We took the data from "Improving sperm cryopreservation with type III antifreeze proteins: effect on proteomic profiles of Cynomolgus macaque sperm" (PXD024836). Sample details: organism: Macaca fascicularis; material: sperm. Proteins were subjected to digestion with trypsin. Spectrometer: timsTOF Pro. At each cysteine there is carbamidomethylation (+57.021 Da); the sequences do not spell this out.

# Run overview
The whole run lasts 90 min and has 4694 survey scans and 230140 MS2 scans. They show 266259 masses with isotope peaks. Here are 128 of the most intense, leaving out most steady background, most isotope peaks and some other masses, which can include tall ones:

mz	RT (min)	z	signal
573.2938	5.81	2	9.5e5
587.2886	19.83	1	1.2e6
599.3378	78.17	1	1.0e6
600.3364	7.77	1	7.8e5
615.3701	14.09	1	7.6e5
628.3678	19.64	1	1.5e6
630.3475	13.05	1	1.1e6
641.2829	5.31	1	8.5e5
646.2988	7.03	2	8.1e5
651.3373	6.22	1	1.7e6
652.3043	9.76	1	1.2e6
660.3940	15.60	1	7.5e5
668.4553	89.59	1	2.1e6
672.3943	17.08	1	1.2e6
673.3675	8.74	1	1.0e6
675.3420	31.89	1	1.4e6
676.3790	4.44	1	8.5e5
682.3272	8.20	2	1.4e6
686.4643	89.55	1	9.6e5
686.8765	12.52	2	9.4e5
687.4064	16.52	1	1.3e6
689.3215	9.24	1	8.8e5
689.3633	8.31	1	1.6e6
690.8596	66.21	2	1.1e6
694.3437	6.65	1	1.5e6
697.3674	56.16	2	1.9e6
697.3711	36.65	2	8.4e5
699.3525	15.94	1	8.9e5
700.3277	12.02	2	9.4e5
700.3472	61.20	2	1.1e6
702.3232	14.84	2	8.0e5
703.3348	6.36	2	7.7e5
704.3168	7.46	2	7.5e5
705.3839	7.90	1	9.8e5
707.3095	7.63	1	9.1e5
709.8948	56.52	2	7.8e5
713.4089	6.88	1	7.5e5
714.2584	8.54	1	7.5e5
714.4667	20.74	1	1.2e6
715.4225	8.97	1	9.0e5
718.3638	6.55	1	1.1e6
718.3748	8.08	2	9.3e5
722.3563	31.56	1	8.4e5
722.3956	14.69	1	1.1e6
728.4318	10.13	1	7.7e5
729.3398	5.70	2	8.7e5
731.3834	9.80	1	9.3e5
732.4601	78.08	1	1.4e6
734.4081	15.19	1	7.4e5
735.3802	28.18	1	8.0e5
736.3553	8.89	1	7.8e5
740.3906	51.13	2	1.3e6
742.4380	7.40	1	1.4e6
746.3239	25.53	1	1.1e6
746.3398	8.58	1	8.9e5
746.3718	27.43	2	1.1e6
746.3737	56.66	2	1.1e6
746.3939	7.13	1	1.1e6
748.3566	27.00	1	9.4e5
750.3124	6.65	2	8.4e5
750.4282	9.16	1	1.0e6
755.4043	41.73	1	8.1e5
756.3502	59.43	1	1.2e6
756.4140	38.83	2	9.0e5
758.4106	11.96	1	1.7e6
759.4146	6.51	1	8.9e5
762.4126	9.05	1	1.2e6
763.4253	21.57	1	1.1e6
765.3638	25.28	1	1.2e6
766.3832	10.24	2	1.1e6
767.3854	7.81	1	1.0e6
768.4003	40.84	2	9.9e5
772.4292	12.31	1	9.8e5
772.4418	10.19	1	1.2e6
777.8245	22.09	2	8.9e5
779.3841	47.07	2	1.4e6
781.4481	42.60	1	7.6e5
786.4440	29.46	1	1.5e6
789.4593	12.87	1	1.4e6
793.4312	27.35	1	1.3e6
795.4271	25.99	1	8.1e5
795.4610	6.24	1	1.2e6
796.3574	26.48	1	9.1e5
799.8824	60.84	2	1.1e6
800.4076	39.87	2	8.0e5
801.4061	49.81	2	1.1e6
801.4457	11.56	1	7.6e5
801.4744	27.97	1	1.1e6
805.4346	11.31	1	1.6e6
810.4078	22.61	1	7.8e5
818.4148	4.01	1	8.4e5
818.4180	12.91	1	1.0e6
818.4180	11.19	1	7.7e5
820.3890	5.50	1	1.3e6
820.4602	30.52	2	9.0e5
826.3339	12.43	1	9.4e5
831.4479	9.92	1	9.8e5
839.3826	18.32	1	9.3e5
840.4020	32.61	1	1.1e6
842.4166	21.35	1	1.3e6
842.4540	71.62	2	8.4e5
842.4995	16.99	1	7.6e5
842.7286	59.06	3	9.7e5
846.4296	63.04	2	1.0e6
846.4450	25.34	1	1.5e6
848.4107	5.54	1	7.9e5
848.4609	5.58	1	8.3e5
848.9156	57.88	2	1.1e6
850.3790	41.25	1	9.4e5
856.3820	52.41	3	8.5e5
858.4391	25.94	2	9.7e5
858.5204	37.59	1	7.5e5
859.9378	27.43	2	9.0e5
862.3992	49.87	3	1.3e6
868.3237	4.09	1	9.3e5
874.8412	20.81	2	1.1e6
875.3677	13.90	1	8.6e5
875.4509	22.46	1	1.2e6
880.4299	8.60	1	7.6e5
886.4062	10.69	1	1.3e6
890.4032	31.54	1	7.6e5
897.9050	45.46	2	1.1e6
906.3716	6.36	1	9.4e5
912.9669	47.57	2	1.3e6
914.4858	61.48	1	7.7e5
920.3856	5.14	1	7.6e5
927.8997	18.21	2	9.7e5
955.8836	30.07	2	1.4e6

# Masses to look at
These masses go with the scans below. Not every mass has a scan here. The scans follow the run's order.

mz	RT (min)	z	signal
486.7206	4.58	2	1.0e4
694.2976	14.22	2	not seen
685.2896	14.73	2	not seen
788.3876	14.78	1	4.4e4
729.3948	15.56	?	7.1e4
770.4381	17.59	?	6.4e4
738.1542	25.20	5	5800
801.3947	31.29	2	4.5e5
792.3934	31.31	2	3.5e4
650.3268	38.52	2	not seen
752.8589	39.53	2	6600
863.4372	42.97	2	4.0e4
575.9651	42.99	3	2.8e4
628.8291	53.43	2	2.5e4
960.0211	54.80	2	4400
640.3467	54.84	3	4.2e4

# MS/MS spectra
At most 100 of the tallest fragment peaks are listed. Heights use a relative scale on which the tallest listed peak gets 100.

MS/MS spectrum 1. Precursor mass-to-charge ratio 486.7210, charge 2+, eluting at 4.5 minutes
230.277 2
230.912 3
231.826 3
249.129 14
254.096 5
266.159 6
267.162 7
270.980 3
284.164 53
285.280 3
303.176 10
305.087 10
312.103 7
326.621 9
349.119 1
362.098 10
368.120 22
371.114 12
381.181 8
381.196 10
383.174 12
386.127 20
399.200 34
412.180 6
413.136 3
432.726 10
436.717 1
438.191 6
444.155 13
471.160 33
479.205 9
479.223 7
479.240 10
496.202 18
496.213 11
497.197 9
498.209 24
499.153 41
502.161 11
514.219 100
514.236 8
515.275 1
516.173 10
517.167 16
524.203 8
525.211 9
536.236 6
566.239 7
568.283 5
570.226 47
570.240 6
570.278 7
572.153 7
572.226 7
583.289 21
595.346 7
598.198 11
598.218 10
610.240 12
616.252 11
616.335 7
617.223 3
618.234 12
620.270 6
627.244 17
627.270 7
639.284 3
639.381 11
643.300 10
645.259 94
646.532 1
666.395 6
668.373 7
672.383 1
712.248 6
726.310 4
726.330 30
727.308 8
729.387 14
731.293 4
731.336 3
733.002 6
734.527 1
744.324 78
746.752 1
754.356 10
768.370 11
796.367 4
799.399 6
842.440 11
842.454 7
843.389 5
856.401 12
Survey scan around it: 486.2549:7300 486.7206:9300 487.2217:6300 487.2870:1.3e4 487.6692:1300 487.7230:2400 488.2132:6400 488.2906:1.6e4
Possible identities:
1) EVVMDDHK, 0.99
Explained peaks: 266.159 [y2-H2O]; 362.098 [internal-MDD]; 381.181 [y3-H2O]; 496.213 [y4-H2O]; 497.197 [y4-NH3]; 499.153 [internal-MDDH]; 514.219 [y4]; 627.244 [y5-H2O]; 645.259 [y5]; 726.310 [y6-H2O]; 744.324 [y6]; 843.389 [y7]

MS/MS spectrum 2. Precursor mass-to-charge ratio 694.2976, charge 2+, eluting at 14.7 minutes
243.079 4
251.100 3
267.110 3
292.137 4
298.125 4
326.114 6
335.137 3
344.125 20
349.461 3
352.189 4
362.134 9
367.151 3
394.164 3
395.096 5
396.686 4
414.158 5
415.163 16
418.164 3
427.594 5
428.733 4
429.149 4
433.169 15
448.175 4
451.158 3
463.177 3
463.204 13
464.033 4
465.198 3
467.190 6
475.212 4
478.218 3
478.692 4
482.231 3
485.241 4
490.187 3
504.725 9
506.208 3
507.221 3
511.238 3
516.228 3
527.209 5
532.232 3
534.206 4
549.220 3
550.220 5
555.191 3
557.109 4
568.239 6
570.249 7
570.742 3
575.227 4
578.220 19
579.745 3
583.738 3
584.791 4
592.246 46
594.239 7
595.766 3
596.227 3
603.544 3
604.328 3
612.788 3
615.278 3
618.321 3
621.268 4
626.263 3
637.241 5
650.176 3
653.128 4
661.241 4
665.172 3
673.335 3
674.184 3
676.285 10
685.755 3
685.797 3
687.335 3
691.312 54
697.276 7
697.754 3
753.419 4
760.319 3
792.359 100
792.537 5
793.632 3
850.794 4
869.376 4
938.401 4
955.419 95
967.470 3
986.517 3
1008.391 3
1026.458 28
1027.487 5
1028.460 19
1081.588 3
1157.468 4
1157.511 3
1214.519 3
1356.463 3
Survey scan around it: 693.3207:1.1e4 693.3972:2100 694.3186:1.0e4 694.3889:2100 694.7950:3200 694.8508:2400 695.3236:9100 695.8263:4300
Possible identities:
1) ETMAYTVECQR, 0.99
Explained peaks: 344.125 [b3-H2O]; 362.134 [b3]; 396.686 [y6++]; 415.163 [b4-H2O]; 433.169 [b4]; 463.204 [y3]; 467.190 [internal-TMAY]; 478.218 [y7++]; 504.725 [y8-H2O++]; 568.239 [a5]; 570.249 [y9-H2O++]; 570.742 [y9-NH3++]; 578.220 [b5-H2O]; 592.246 [y4]; 596.227 [b5]; 621.268 [y10-NH3++]; 691.312 [y5]; 697.276 [b6]; 792.359 [y6]; 938.401 [y7-NH3]; 955.419 [y7]; 1026.458 [y8]

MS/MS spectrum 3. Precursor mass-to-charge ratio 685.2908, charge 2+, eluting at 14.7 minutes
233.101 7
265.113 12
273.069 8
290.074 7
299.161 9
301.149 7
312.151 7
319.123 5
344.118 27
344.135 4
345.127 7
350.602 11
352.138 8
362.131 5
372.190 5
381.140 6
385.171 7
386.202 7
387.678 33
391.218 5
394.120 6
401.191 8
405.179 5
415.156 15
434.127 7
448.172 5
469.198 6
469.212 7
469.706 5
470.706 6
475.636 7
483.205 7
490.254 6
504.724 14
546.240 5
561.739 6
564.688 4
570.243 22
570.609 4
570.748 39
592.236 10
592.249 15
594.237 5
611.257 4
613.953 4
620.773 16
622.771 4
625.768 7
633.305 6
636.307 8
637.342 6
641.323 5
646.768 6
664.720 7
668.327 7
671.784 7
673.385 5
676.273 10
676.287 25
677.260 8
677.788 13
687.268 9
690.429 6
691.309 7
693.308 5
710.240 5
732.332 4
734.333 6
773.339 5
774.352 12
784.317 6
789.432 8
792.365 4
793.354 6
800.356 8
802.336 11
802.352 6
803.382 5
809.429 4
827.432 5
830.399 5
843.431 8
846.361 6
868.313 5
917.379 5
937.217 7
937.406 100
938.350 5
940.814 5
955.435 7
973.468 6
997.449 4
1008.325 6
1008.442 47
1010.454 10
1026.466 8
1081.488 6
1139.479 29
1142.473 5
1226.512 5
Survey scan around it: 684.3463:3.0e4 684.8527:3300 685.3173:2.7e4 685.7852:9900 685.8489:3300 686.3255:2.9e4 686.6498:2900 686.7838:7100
Possible identities: not identified

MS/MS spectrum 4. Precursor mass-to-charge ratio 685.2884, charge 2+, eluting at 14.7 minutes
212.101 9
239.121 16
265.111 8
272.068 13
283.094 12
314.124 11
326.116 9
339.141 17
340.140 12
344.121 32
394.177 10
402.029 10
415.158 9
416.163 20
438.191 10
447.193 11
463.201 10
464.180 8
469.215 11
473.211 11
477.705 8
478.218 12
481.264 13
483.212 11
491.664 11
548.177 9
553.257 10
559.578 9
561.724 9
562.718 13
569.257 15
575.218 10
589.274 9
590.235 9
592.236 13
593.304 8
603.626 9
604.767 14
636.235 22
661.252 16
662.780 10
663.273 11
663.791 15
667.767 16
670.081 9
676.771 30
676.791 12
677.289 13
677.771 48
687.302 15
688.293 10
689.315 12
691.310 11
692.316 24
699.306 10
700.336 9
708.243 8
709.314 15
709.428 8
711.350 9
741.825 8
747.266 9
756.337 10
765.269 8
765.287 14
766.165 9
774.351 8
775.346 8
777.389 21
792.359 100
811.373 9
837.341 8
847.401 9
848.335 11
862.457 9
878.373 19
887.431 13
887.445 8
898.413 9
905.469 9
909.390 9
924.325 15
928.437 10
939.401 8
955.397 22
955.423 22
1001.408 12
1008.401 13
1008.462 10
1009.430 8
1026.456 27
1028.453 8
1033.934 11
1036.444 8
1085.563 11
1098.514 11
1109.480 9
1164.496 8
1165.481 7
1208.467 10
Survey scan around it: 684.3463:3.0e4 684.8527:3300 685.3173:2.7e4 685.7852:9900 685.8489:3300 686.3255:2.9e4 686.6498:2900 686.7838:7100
Relative to scan 2, this peptide measures about 18.02 Da lighter. Shared peaks include that scan's y3, y4, y5, y6, y7, y7++ and y8. Shifted by that mass: scan 2's b3 to 344.121, b4 to 415.158.
Possible identities:
1) [-18.0106]-ETMAYTVECQR, 0.70
Explained peaks: 326.116 [b3-H2O]; 344.121 [b3]; 415.158 [b4]; 463.201 [y3]; 469.215 [y7-H2O++]; 478.218 [y7++]; 575.218 [y4-NH3]; 592.236 [y4]; 661.252 [b6-H2O]; 676.771 [parent-NH3++]; 691.310 [y5]; 774.351 [y6-H2O]; 792.359 [y6]; 955.423 [y7]; 1009.430 [y8-NH3]; 1026.456 [y8]

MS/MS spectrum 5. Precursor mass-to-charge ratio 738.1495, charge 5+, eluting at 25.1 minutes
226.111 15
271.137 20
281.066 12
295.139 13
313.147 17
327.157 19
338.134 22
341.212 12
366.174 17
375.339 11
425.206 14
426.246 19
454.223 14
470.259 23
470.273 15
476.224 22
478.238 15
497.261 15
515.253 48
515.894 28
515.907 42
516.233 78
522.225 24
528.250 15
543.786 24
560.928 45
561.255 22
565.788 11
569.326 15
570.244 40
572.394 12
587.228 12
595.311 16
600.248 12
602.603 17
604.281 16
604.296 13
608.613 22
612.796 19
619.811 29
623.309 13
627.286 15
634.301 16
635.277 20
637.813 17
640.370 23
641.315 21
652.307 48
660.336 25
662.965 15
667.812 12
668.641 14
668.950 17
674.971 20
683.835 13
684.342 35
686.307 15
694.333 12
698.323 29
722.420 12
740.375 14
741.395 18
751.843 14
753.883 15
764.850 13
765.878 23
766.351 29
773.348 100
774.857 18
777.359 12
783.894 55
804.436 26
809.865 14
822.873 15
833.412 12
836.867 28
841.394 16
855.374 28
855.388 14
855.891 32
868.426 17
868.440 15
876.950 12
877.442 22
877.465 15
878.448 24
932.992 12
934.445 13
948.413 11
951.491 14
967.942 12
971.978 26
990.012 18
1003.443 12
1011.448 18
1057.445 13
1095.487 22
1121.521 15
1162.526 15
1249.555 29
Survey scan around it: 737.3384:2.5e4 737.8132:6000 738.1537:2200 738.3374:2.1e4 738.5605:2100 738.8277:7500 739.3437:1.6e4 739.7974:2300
Possible identities:
1) RSEAAHPTTPHSASDYPQ[+0.9840]SVSLQSGPGHYAVPTPR, 0.70
2) RSEAAHPTTPHSASDYPQSVSLQSGPGHYAVPTPR selected as M+1, 0.10
The 1 Da shift has two readings: isotope or deamidation.
Explained peaks under the best match: 366.174 [b7-H2O++]; 470.273 [y4]; 476.224 [b9++]; 515.253 [b5]; 515.907 [b15+++]; 569.326 [y5]; 602.603 [b17+++]; 619.811 [y12++]; 634.301 [b6-H2O]; 635.277 [b6-NH3]; 640.370 [y6]; 652.307 [b6]; 660.336 [y19+++]; 683.835 [y13++]; 740.375 [y14++]; 764.850 [b15-NH3++]; 773.348 [b15++]; 783.894 [y15++]; 868.440 [y17-NH3++]; 876.950 [y17++]; 934.445 [b9-NH3]; 967.942 [b18++]; 990.012 [y19++]; 1011.448 [b19++]; 1095.487 [b21-H2O++]

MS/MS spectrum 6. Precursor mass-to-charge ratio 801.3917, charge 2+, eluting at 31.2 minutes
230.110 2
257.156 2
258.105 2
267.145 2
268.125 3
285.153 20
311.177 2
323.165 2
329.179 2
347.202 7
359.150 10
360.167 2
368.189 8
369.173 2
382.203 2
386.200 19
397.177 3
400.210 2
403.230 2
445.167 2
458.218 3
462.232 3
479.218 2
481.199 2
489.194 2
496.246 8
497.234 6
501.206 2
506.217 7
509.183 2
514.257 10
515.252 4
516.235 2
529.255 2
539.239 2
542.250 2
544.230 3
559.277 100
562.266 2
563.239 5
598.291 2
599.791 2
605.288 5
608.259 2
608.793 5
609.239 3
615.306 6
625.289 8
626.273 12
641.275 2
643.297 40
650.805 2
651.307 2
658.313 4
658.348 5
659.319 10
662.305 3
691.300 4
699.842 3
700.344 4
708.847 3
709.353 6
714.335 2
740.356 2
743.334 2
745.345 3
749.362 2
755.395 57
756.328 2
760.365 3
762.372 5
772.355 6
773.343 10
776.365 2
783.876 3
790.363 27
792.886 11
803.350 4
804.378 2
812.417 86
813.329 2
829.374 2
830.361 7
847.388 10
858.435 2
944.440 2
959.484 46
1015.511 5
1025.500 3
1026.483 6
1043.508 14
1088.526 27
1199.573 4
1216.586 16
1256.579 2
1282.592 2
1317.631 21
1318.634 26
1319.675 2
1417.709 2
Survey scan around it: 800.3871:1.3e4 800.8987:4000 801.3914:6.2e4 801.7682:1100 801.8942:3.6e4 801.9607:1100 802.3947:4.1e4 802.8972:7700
Possible identities:
1) NAVTQEFGPVPDTAR, 0.99
Explained peaks: 230.110 [internal-TQ]; 257.156 [a3]; 258.105 [internal-QE]; 267.145 [b3-H2O]; 268.125 [b3-NH3]; 285.153 [b3]; 329.179 [internal-VTQ]; 347.202 [y3]; 359.150 [internal-TQE]; 368.189 [b4-H2O]; 369.173 [b4-NH3]; 386.200 [b4]; 458.218 [internal-VTQE]; 462.232 [y4]; 496.246 [b5-H2O]; 497.234 [b5-NH3]; 506.217 [internal-TQEF]; 514.257 [b5]; 542.250 [y5-NH3]; 559.277 [y5]; 599.791 [y11-H2O++]; 608.793 [y11++]; 615.306 [a6]; 625.289 [b6-H2O]; 626.273 [b6-NH3]; 643.297 [b6]; 650.805 [y12-NH3++]; 651.307 [y12-NH3++ isotope]; 658.348 [y6]; 659.319 [y12++]; 699.842 [y13-H2O++]; 700.344 [y13-NH3++]; 708.847 [y13++]; 709.353 [y13++ isotope]; 755.395 [y7]; 762.372 [a7]; 772.355 [b7-H2O]; 773.343 [b7-NH3]; 790.363 [b7]; 792.886 [parent-NH3++]; 812.417 [y8]; 829.374 [b8-H2O]; 830.361 [b8-NH3]; 847.388 [b8]; 944.440 [b9]; 959.484 [y9]; 1015.511 [a10]; 1025.500 [b10-H2O]; 1026.483 [b10-NH3]; 1043.508 [b10]; 1088.526 [y10]; 1199.573 [y11-NH3]; 1216.586 [y11]; 1317.631 [y12]; 1318.634 [y12 isotope]

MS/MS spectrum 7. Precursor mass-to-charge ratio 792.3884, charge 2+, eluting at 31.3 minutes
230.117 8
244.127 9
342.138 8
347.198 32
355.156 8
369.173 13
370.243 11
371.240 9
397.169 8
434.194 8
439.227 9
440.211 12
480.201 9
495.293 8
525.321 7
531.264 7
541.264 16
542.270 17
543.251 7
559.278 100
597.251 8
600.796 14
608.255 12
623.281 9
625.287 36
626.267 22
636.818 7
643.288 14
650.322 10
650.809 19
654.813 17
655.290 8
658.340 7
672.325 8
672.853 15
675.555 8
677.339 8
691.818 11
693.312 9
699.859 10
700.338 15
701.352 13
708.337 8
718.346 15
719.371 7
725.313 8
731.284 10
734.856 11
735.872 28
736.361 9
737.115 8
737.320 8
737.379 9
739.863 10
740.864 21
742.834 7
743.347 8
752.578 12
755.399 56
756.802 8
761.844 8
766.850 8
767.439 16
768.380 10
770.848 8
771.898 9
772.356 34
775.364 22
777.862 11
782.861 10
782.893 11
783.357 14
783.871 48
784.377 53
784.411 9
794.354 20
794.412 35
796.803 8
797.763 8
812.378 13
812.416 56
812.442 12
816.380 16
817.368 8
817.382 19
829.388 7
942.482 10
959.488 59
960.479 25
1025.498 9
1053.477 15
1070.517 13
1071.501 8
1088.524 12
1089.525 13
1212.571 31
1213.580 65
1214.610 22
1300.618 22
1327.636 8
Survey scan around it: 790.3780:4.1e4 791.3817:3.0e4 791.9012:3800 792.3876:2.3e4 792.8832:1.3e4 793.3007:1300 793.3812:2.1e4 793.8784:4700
Against scan 6, this peptide measures about 18.01 Da lighter. Recurring here: scan 6's y3, y5, y6, y7, y8, y9 and y10. Shifted by that mass, divided by the ion's charge: scan 6's b6 to 625.287, b7 to 772.356, b8 to 829.388, b10 to 1025.498, y12++ to 650.322.
Possible identities:
1) NAVT[-18.0106]QEFGPVPDTAR, 0.75
2) NAVTQE[-18.0106]FGPVPDTAR, 0.10
These differ only in where the modification sits.
Explained peaks under the best match: 347.198 [y3]; 440.211 [internal-VT[-18.0106]QE]; 541.264 [y5-H2O]; 559.278 [y5]; 608.255 [b6-NH3]; 625.287 [b6]; 650.322 [y12++]; 658.340 [y6]; 699.859 [y13++]; 737.379 [y7-H2O]; 755.399 [y7]; 772.356 [b7]; 783.871 [parent-NH3++]; 784.377 [parent-NH3++ isotope]; 794.412 [y8-H2O]; 812.416 [y8]; 829.388 [b8]; 942.482 [y9-NH3]; 959.488 [y9]; 1025.498 [b10]; 1070.517 [y10-H2O]; 1071.501 [y10-NH3]; 1088.524 [y10]; 1089.525 [y10 isotope]

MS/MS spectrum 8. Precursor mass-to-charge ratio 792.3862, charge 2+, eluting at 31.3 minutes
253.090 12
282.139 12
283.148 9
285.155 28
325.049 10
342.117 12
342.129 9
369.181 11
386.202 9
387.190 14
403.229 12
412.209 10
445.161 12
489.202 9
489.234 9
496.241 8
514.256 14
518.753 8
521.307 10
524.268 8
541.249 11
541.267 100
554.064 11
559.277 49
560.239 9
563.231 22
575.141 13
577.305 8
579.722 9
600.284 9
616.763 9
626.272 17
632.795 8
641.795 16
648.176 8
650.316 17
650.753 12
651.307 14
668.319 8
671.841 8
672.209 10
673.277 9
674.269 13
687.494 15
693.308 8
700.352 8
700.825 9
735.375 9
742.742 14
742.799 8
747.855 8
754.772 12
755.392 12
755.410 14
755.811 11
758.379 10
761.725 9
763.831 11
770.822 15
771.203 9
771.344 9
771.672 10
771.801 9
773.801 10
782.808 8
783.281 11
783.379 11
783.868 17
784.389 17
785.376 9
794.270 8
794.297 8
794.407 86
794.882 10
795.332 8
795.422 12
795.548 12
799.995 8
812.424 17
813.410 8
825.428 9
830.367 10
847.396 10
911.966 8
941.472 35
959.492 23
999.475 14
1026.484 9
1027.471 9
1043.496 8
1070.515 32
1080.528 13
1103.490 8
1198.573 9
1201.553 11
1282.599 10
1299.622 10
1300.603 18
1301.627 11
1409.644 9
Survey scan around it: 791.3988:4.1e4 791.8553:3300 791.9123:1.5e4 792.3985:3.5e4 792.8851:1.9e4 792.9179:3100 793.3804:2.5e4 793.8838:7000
Possible identities: none found

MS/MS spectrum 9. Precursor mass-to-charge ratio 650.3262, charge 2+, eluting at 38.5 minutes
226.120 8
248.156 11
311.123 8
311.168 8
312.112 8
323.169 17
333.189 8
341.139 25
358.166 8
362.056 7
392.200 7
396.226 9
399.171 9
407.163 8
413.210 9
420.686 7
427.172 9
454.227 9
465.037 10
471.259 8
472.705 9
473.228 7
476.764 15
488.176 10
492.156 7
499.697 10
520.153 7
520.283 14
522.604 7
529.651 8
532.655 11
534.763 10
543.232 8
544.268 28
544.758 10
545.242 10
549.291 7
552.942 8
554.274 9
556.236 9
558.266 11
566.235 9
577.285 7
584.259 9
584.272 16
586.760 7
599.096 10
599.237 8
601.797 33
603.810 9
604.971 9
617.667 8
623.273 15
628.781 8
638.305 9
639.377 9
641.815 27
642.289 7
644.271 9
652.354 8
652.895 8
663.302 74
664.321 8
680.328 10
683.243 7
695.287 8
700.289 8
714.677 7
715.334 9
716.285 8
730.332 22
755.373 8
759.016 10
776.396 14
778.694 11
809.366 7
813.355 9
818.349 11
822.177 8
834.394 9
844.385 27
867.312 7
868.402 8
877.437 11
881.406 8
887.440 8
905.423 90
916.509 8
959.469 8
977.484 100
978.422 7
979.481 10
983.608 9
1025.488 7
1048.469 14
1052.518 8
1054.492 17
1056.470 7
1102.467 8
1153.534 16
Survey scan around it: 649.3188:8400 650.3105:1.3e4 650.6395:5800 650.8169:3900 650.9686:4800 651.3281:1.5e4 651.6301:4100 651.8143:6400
Possible identities:
1) PPQPQDLEFTK, 0.98
Explained peaks: 248.156 [y2]; 323.169 [b3]; 454.227 [internal-PQDL]; 544.268 [y9-H2O++]; 544.758 [y9-NH3++]; 601.797 [y10++]; 641.815 [parent-NH3++]; 663.302 [b6]; 730.332 [internal-PQDLEF]; 776.396 [b7]; 877.437 [a8]; 905.423 [b8]; 959.469 [y8-H2O]; 977.484 [y8]; 1052.518 [b9]; 1153.534 [b10]

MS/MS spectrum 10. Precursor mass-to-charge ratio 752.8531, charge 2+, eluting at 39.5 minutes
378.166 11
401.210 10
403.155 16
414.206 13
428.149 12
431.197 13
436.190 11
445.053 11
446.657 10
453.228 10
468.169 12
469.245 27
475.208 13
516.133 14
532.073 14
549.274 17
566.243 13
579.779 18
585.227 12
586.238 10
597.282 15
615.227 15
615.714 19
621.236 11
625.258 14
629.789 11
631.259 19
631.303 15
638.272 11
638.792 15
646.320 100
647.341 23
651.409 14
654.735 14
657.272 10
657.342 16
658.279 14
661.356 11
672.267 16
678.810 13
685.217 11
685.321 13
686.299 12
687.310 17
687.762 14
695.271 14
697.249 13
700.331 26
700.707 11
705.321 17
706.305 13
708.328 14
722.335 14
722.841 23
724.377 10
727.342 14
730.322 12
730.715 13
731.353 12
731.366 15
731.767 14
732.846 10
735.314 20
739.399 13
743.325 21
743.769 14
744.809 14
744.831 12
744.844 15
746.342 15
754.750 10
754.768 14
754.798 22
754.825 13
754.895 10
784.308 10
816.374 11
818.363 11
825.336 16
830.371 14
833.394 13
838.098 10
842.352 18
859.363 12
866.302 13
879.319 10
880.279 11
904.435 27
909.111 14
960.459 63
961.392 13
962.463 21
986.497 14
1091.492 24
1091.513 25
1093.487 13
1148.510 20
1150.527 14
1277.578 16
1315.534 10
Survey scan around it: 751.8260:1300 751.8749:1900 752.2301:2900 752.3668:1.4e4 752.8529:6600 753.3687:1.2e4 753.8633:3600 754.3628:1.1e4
Possible identities:
1) GK[+43.0058]QGMGAWPTWSR, 0.85
Explained peaks: 414.206 [b4]; 431.197 [y3-NH3]; 549.274 [y4]; 566.243 [y10-NH3++]; 629.789 [y11-H2O++]; 638.792 [y11++]; 646.320 [y5]; 842.352 [b8-NH3]; 960.459 [y8]; 1091.492 [y9]; 1148.510 [y10]

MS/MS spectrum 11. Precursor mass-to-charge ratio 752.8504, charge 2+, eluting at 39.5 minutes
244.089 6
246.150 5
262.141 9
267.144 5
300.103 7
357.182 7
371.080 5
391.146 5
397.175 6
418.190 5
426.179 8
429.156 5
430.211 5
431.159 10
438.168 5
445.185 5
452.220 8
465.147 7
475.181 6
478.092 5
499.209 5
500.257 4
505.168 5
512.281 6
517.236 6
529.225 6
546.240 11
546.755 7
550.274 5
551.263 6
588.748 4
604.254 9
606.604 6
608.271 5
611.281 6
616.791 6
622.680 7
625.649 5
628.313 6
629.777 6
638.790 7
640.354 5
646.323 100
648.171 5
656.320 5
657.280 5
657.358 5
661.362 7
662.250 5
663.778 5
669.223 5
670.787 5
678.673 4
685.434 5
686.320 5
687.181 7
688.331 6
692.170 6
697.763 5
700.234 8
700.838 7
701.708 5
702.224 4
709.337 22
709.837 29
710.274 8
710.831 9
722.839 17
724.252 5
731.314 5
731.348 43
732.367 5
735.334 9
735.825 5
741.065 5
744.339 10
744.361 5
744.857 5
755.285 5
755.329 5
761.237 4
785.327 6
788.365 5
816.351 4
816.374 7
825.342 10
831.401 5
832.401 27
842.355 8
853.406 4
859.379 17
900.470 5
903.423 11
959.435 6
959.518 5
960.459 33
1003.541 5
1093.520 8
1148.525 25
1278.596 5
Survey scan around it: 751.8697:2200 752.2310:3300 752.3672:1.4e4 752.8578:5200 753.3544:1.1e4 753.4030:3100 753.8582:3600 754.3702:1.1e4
Same precursor as scan 10 and at about the same time. The peaks in common include that scan's y5, y8, y10 and y11++.
Possible identities:
1) GK[+43.0058]QGMGAWPTWSR, 0.80
2) [+43.0058]-GKQGMGAWPTWSR, 0.10
These differ only in where the modification sits.
Explained peaks under the best match: 357.182 [b3]; 397.175 [b4-NH3]; 430.211 [y3-H2O]; 452.220 [y7++]; 628.313 [y5-H2O]; 638.790 [y11++]; 646.323 [y5]; 657.280 [b12-NH3++]; 744.339 [parent-NH3++]; 832.401 [y6]; 842.355 [b8-NH3]; 859.379 [b8]; 960.459 [y8]; 1148.525 [y10]

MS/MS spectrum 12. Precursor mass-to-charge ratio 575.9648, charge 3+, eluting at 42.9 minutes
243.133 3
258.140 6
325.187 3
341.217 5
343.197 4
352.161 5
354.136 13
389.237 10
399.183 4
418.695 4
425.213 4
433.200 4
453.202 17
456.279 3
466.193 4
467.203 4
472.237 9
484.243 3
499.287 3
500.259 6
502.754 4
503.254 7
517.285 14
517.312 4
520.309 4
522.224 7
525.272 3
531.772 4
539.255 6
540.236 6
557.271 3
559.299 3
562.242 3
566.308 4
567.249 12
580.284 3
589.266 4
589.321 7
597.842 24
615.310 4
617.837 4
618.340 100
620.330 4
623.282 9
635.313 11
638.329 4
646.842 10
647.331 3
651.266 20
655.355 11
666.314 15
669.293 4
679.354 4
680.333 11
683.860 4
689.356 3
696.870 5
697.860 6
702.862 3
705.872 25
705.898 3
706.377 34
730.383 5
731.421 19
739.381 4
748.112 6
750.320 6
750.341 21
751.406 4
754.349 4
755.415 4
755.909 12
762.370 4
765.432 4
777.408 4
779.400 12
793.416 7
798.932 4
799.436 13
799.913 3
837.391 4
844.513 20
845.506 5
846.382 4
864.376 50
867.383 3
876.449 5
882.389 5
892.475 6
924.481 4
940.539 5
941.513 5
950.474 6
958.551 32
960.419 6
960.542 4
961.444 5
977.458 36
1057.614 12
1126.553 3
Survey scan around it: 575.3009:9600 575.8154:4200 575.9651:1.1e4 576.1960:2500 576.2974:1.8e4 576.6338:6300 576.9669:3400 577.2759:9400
Possible identities:
1) ESVTDHVNLITQLEK, 0.99
Explained peaks: 243.133 [internal-LE]; 258.140 [y2-H2O]; 325.187 [internal-ITQ-H2O]; 341.217 [internal-NLI]; 343.197 [internal-ITQ]; 352.161 [internal-DHV]; 354.136 [internal-TDH]; 389.237 [y3]; 399.183 [b4-H2O]; 456.279 [internal-LITQ]; 472.237 [internal-TQLE]; 499.287 [y4-H2O]; 500.259 [y4-NH3]; 517.285 [y4]; 520.309 [y9-H2O++]; 589.321 [y10-NH3++]; 597.842 [y10++]; 618.340 [y5]; 646.842 [y11-NH3++]; 651.266 [b6-H2O]; 655.355 [y11++]; 669.293 [b6]; 696.870 [y12-H2O++]; 705.872 [y12++]; 706.377 [y12++ isotope]; 731.421 [y6]; 750.341 [b7-H2O]; 755.415 [y13++]; 798.932 [y14++]; 844.513 [y7]; 864.376 [b8-H2O]; 882.389 [b8]; 940.539 [y8-H2O]; 941.513 [y8-NH3]; 958.551 [y8]; 977.458 [b9-H2O]; 1057.614 [y9]

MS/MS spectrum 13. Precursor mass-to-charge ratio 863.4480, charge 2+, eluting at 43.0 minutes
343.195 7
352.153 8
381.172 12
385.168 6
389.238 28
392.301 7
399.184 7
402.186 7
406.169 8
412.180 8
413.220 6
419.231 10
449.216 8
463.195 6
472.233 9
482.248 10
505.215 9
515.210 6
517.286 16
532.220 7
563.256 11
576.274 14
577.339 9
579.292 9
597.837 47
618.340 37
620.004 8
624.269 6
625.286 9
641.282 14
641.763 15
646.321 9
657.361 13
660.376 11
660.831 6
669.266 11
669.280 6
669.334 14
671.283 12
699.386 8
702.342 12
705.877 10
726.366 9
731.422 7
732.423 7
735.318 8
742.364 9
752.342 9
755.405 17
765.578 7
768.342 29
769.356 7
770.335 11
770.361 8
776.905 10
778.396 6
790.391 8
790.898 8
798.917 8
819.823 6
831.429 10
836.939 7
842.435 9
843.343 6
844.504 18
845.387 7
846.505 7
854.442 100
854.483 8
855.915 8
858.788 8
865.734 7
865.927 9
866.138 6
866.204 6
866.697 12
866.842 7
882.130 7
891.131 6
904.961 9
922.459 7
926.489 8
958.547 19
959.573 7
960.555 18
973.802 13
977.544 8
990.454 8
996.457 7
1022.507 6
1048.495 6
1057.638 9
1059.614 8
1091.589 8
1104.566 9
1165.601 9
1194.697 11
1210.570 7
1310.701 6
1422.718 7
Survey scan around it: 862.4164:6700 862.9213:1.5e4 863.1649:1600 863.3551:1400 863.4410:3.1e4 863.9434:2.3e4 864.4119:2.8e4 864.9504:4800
The same neutral mass as scan 12, in a different charge state and at about the same time. Recurring here: scan 12's y5, y6, y7, y8, y10++, y12++, y13++ and y14++.
Possible identities:
1) ESVTDHVNLITQLEK, 0.99
Explained peaks: 343.195 [internal-ITQ]; 389.238 [y3]; 399.184 [b4-H2O]; 472.233 [internal-TQLE]; 517.286 [y4]; 532.220 [b5]; 597.837 [y10++]; 618.340 [y5]; 641.282 [a6]; 660.831 [b12-NH3++]; 669.280 [b6]; 669.334 [b12++]; 705.877 [y12++]; 731.422 [y6]; 755.405 [y13++]; 768.342 [b7]; 790.391 [b14++]; 790.898 [b14++ isotope]; 798.917 [y14++]; 844.504 [y7]; 854.442 [parent-H2O++]; 958.547 [y8]; 1057.638 [y9]; 1194.697 [y10]

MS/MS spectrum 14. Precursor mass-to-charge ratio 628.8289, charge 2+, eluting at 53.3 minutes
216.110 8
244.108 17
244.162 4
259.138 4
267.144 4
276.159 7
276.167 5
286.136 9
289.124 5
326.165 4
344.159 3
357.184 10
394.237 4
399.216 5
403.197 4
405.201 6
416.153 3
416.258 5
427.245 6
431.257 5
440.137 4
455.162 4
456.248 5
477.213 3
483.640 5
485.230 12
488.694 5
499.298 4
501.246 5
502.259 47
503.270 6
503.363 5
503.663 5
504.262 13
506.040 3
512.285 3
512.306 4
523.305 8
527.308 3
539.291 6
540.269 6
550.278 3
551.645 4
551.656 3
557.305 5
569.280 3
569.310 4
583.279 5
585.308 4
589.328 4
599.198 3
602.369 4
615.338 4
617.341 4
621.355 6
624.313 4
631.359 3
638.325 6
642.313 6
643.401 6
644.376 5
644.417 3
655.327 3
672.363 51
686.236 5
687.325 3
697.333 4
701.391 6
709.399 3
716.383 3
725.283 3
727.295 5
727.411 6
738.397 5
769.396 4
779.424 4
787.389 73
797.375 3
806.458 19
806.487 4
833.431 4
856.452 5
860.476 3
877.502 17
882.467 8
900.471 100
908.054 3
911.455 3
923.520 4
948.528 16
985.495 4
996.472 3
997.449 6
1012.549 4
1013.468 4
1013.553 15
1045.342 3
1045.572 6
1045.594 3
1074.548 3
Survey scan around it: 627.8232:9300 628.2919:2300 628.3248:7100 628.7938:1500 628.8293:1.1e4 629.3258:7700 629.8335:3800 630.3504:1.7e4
Possible identities:
1) GWILDGIPETR, 0.99
Explained peaks: 216.110 [a2]; 244.108 [b2]; 259.138 [y2-NH3]; 276.167 [y2]; 286.136 [internal-LDG]; 357.184 [b3]; 405.201 [y3]; 485.230 [y4-NH3]; 502.259 [y4]; 557.305 [a5]; 585.308 [b5]; 615.338 [y5]; 624.313 [b6-H2O]; 642.313 [b6]; 655.327 [y6-NH3]; 672.363 [y6]; 769.396 [y7-H2O]; 787.389 [y7]; 882.467 [y8-H2O]; 900.471 [y8]; 1013.553 [y9]

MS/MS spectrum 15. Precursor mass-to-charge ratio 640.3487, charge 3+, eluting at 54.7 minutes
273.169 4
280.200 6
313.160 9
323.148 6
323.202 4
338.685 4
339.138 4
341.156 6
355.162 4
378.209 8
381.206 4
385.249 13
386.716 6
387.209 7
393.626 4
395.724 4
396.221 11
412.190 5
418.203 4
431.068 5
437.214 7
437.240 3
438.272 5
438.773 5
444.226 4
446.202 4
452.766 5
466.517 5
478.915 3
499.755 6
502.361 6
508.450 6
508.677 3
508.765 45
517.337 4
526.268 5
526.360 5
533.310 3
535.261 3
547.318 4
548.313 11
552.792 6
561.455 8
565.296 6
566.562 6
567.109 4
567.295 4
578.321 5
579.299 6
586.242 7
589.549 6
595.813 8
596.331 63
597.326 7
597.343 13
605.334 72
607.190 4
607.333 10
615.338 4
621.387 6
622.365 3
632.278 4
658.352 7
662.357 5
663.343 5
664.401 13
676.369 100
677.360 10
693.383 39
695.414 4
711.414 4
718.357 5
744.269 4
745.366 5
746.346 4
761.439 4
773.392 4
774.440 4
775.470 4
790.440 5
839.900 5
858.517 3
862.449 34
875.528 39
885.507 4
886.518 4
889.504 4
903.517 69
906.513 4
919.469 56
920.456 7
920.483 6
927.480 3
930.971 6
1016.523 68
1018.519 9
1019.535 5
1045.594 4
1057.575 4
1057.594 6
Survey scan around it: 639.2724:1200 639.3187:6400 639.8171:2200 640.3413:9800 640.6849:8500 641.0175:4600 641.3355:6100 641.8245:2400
Possible identities:
1) KPLQEPPIPGWAGYLPR, 0.99
Explained peaks: 338.685 [b6-NH3++]; 341.156 [internal-PGW]; 385.249 [y3]; 386.716 [b7-H2O++]; 387.209 [b7-NH3++]; 395.724 [b7++]; 508.765 [y9++]; 548.313 [y4]; 565.296 [y10++]; 578.321 [b5-H2O]; 579.299 [b5-NH3]; 596.331 [b5]; 605.334 [y5]; 632.278 [internal-PGWAGY]; 662.357 [y12++]; 676.369 [y6]; 677.360 [b13-H2O++]; 693.383 [b6]; 718.357 [y13-NH3++]; 790.440 [b7]; 862.449 [y7]; 875.528 [a8]; 885.507 [b8-H2O]; 886.518 [b8-H2O isotope]; 903.517 [b8]; 919.469 [y8]; 1016.523 [y9]; 1057.594 [b10]

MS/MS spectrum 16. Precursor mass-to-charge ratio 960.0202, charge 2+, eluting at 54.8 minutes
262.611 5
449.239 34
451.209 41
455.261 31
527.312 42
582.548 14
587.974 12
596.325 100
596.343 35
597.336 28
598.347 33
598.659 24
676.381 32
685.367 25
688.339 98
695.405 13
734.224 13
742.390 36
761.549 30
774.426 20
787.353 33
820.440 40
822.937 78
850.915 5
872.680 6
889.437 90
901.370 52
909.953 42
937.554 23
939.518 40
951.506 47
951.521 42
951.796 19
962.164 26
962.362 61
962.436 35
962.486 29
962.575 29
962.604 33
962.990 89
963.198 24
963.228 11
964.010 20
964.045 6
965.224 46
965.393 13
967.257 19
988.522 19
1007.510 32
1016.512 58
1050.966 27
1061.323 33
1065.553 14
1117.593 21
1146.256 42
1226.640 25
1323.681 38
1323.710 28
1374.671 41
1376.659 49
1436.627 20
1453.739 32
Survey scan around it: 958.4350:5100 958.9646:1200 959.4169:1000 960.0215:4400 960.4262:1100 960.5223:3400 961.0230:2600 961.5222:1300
Possible identities:
1) KPLQEPPIPGWAGYLPR, 0.35
Explained peaks: 596.343 [b5]; 676.381 [y6]; 951.521 [parent-NH3++]; 1016.512 [y9]; 1226.640 [b11-NH3]; 1323.710 [y12]

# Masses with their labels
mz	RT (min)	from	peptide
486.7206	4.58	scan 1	EVVMDDHK
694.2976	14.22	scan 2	ETMAYTVECQR
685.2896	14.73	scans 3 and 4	[-18.0106]-ETMAYTVECQR (uncertain)
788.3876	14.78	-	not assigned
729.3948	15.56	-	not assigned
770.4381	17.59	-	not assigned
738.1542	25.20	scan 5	RSEAAHPTTPHSASDYPQ[+0.9840]SVSLQSGPGHYAVPTPR (uncertain)
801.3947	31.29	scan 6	NAVTQEFGPVPDTAR
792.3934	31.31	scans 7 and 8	NAVT[-18.0106]QEFGPVPDTAR (site uncertain)
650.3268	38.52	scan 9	PPQPQDLEFTK
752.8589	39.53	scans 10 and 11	GK[+43.0058]QGMGAWPTWSR
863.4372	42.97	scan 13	ESVTDHVNLITQLEK
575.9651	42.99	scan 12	ESVTDHVNLITQLEK
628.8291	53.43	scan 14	GWILDGIPETR
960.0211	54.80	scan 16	KPLQEPPIPGWAGYLPR (only a guess)
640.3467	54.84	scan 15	KPLQEPPIPGWAGYLPR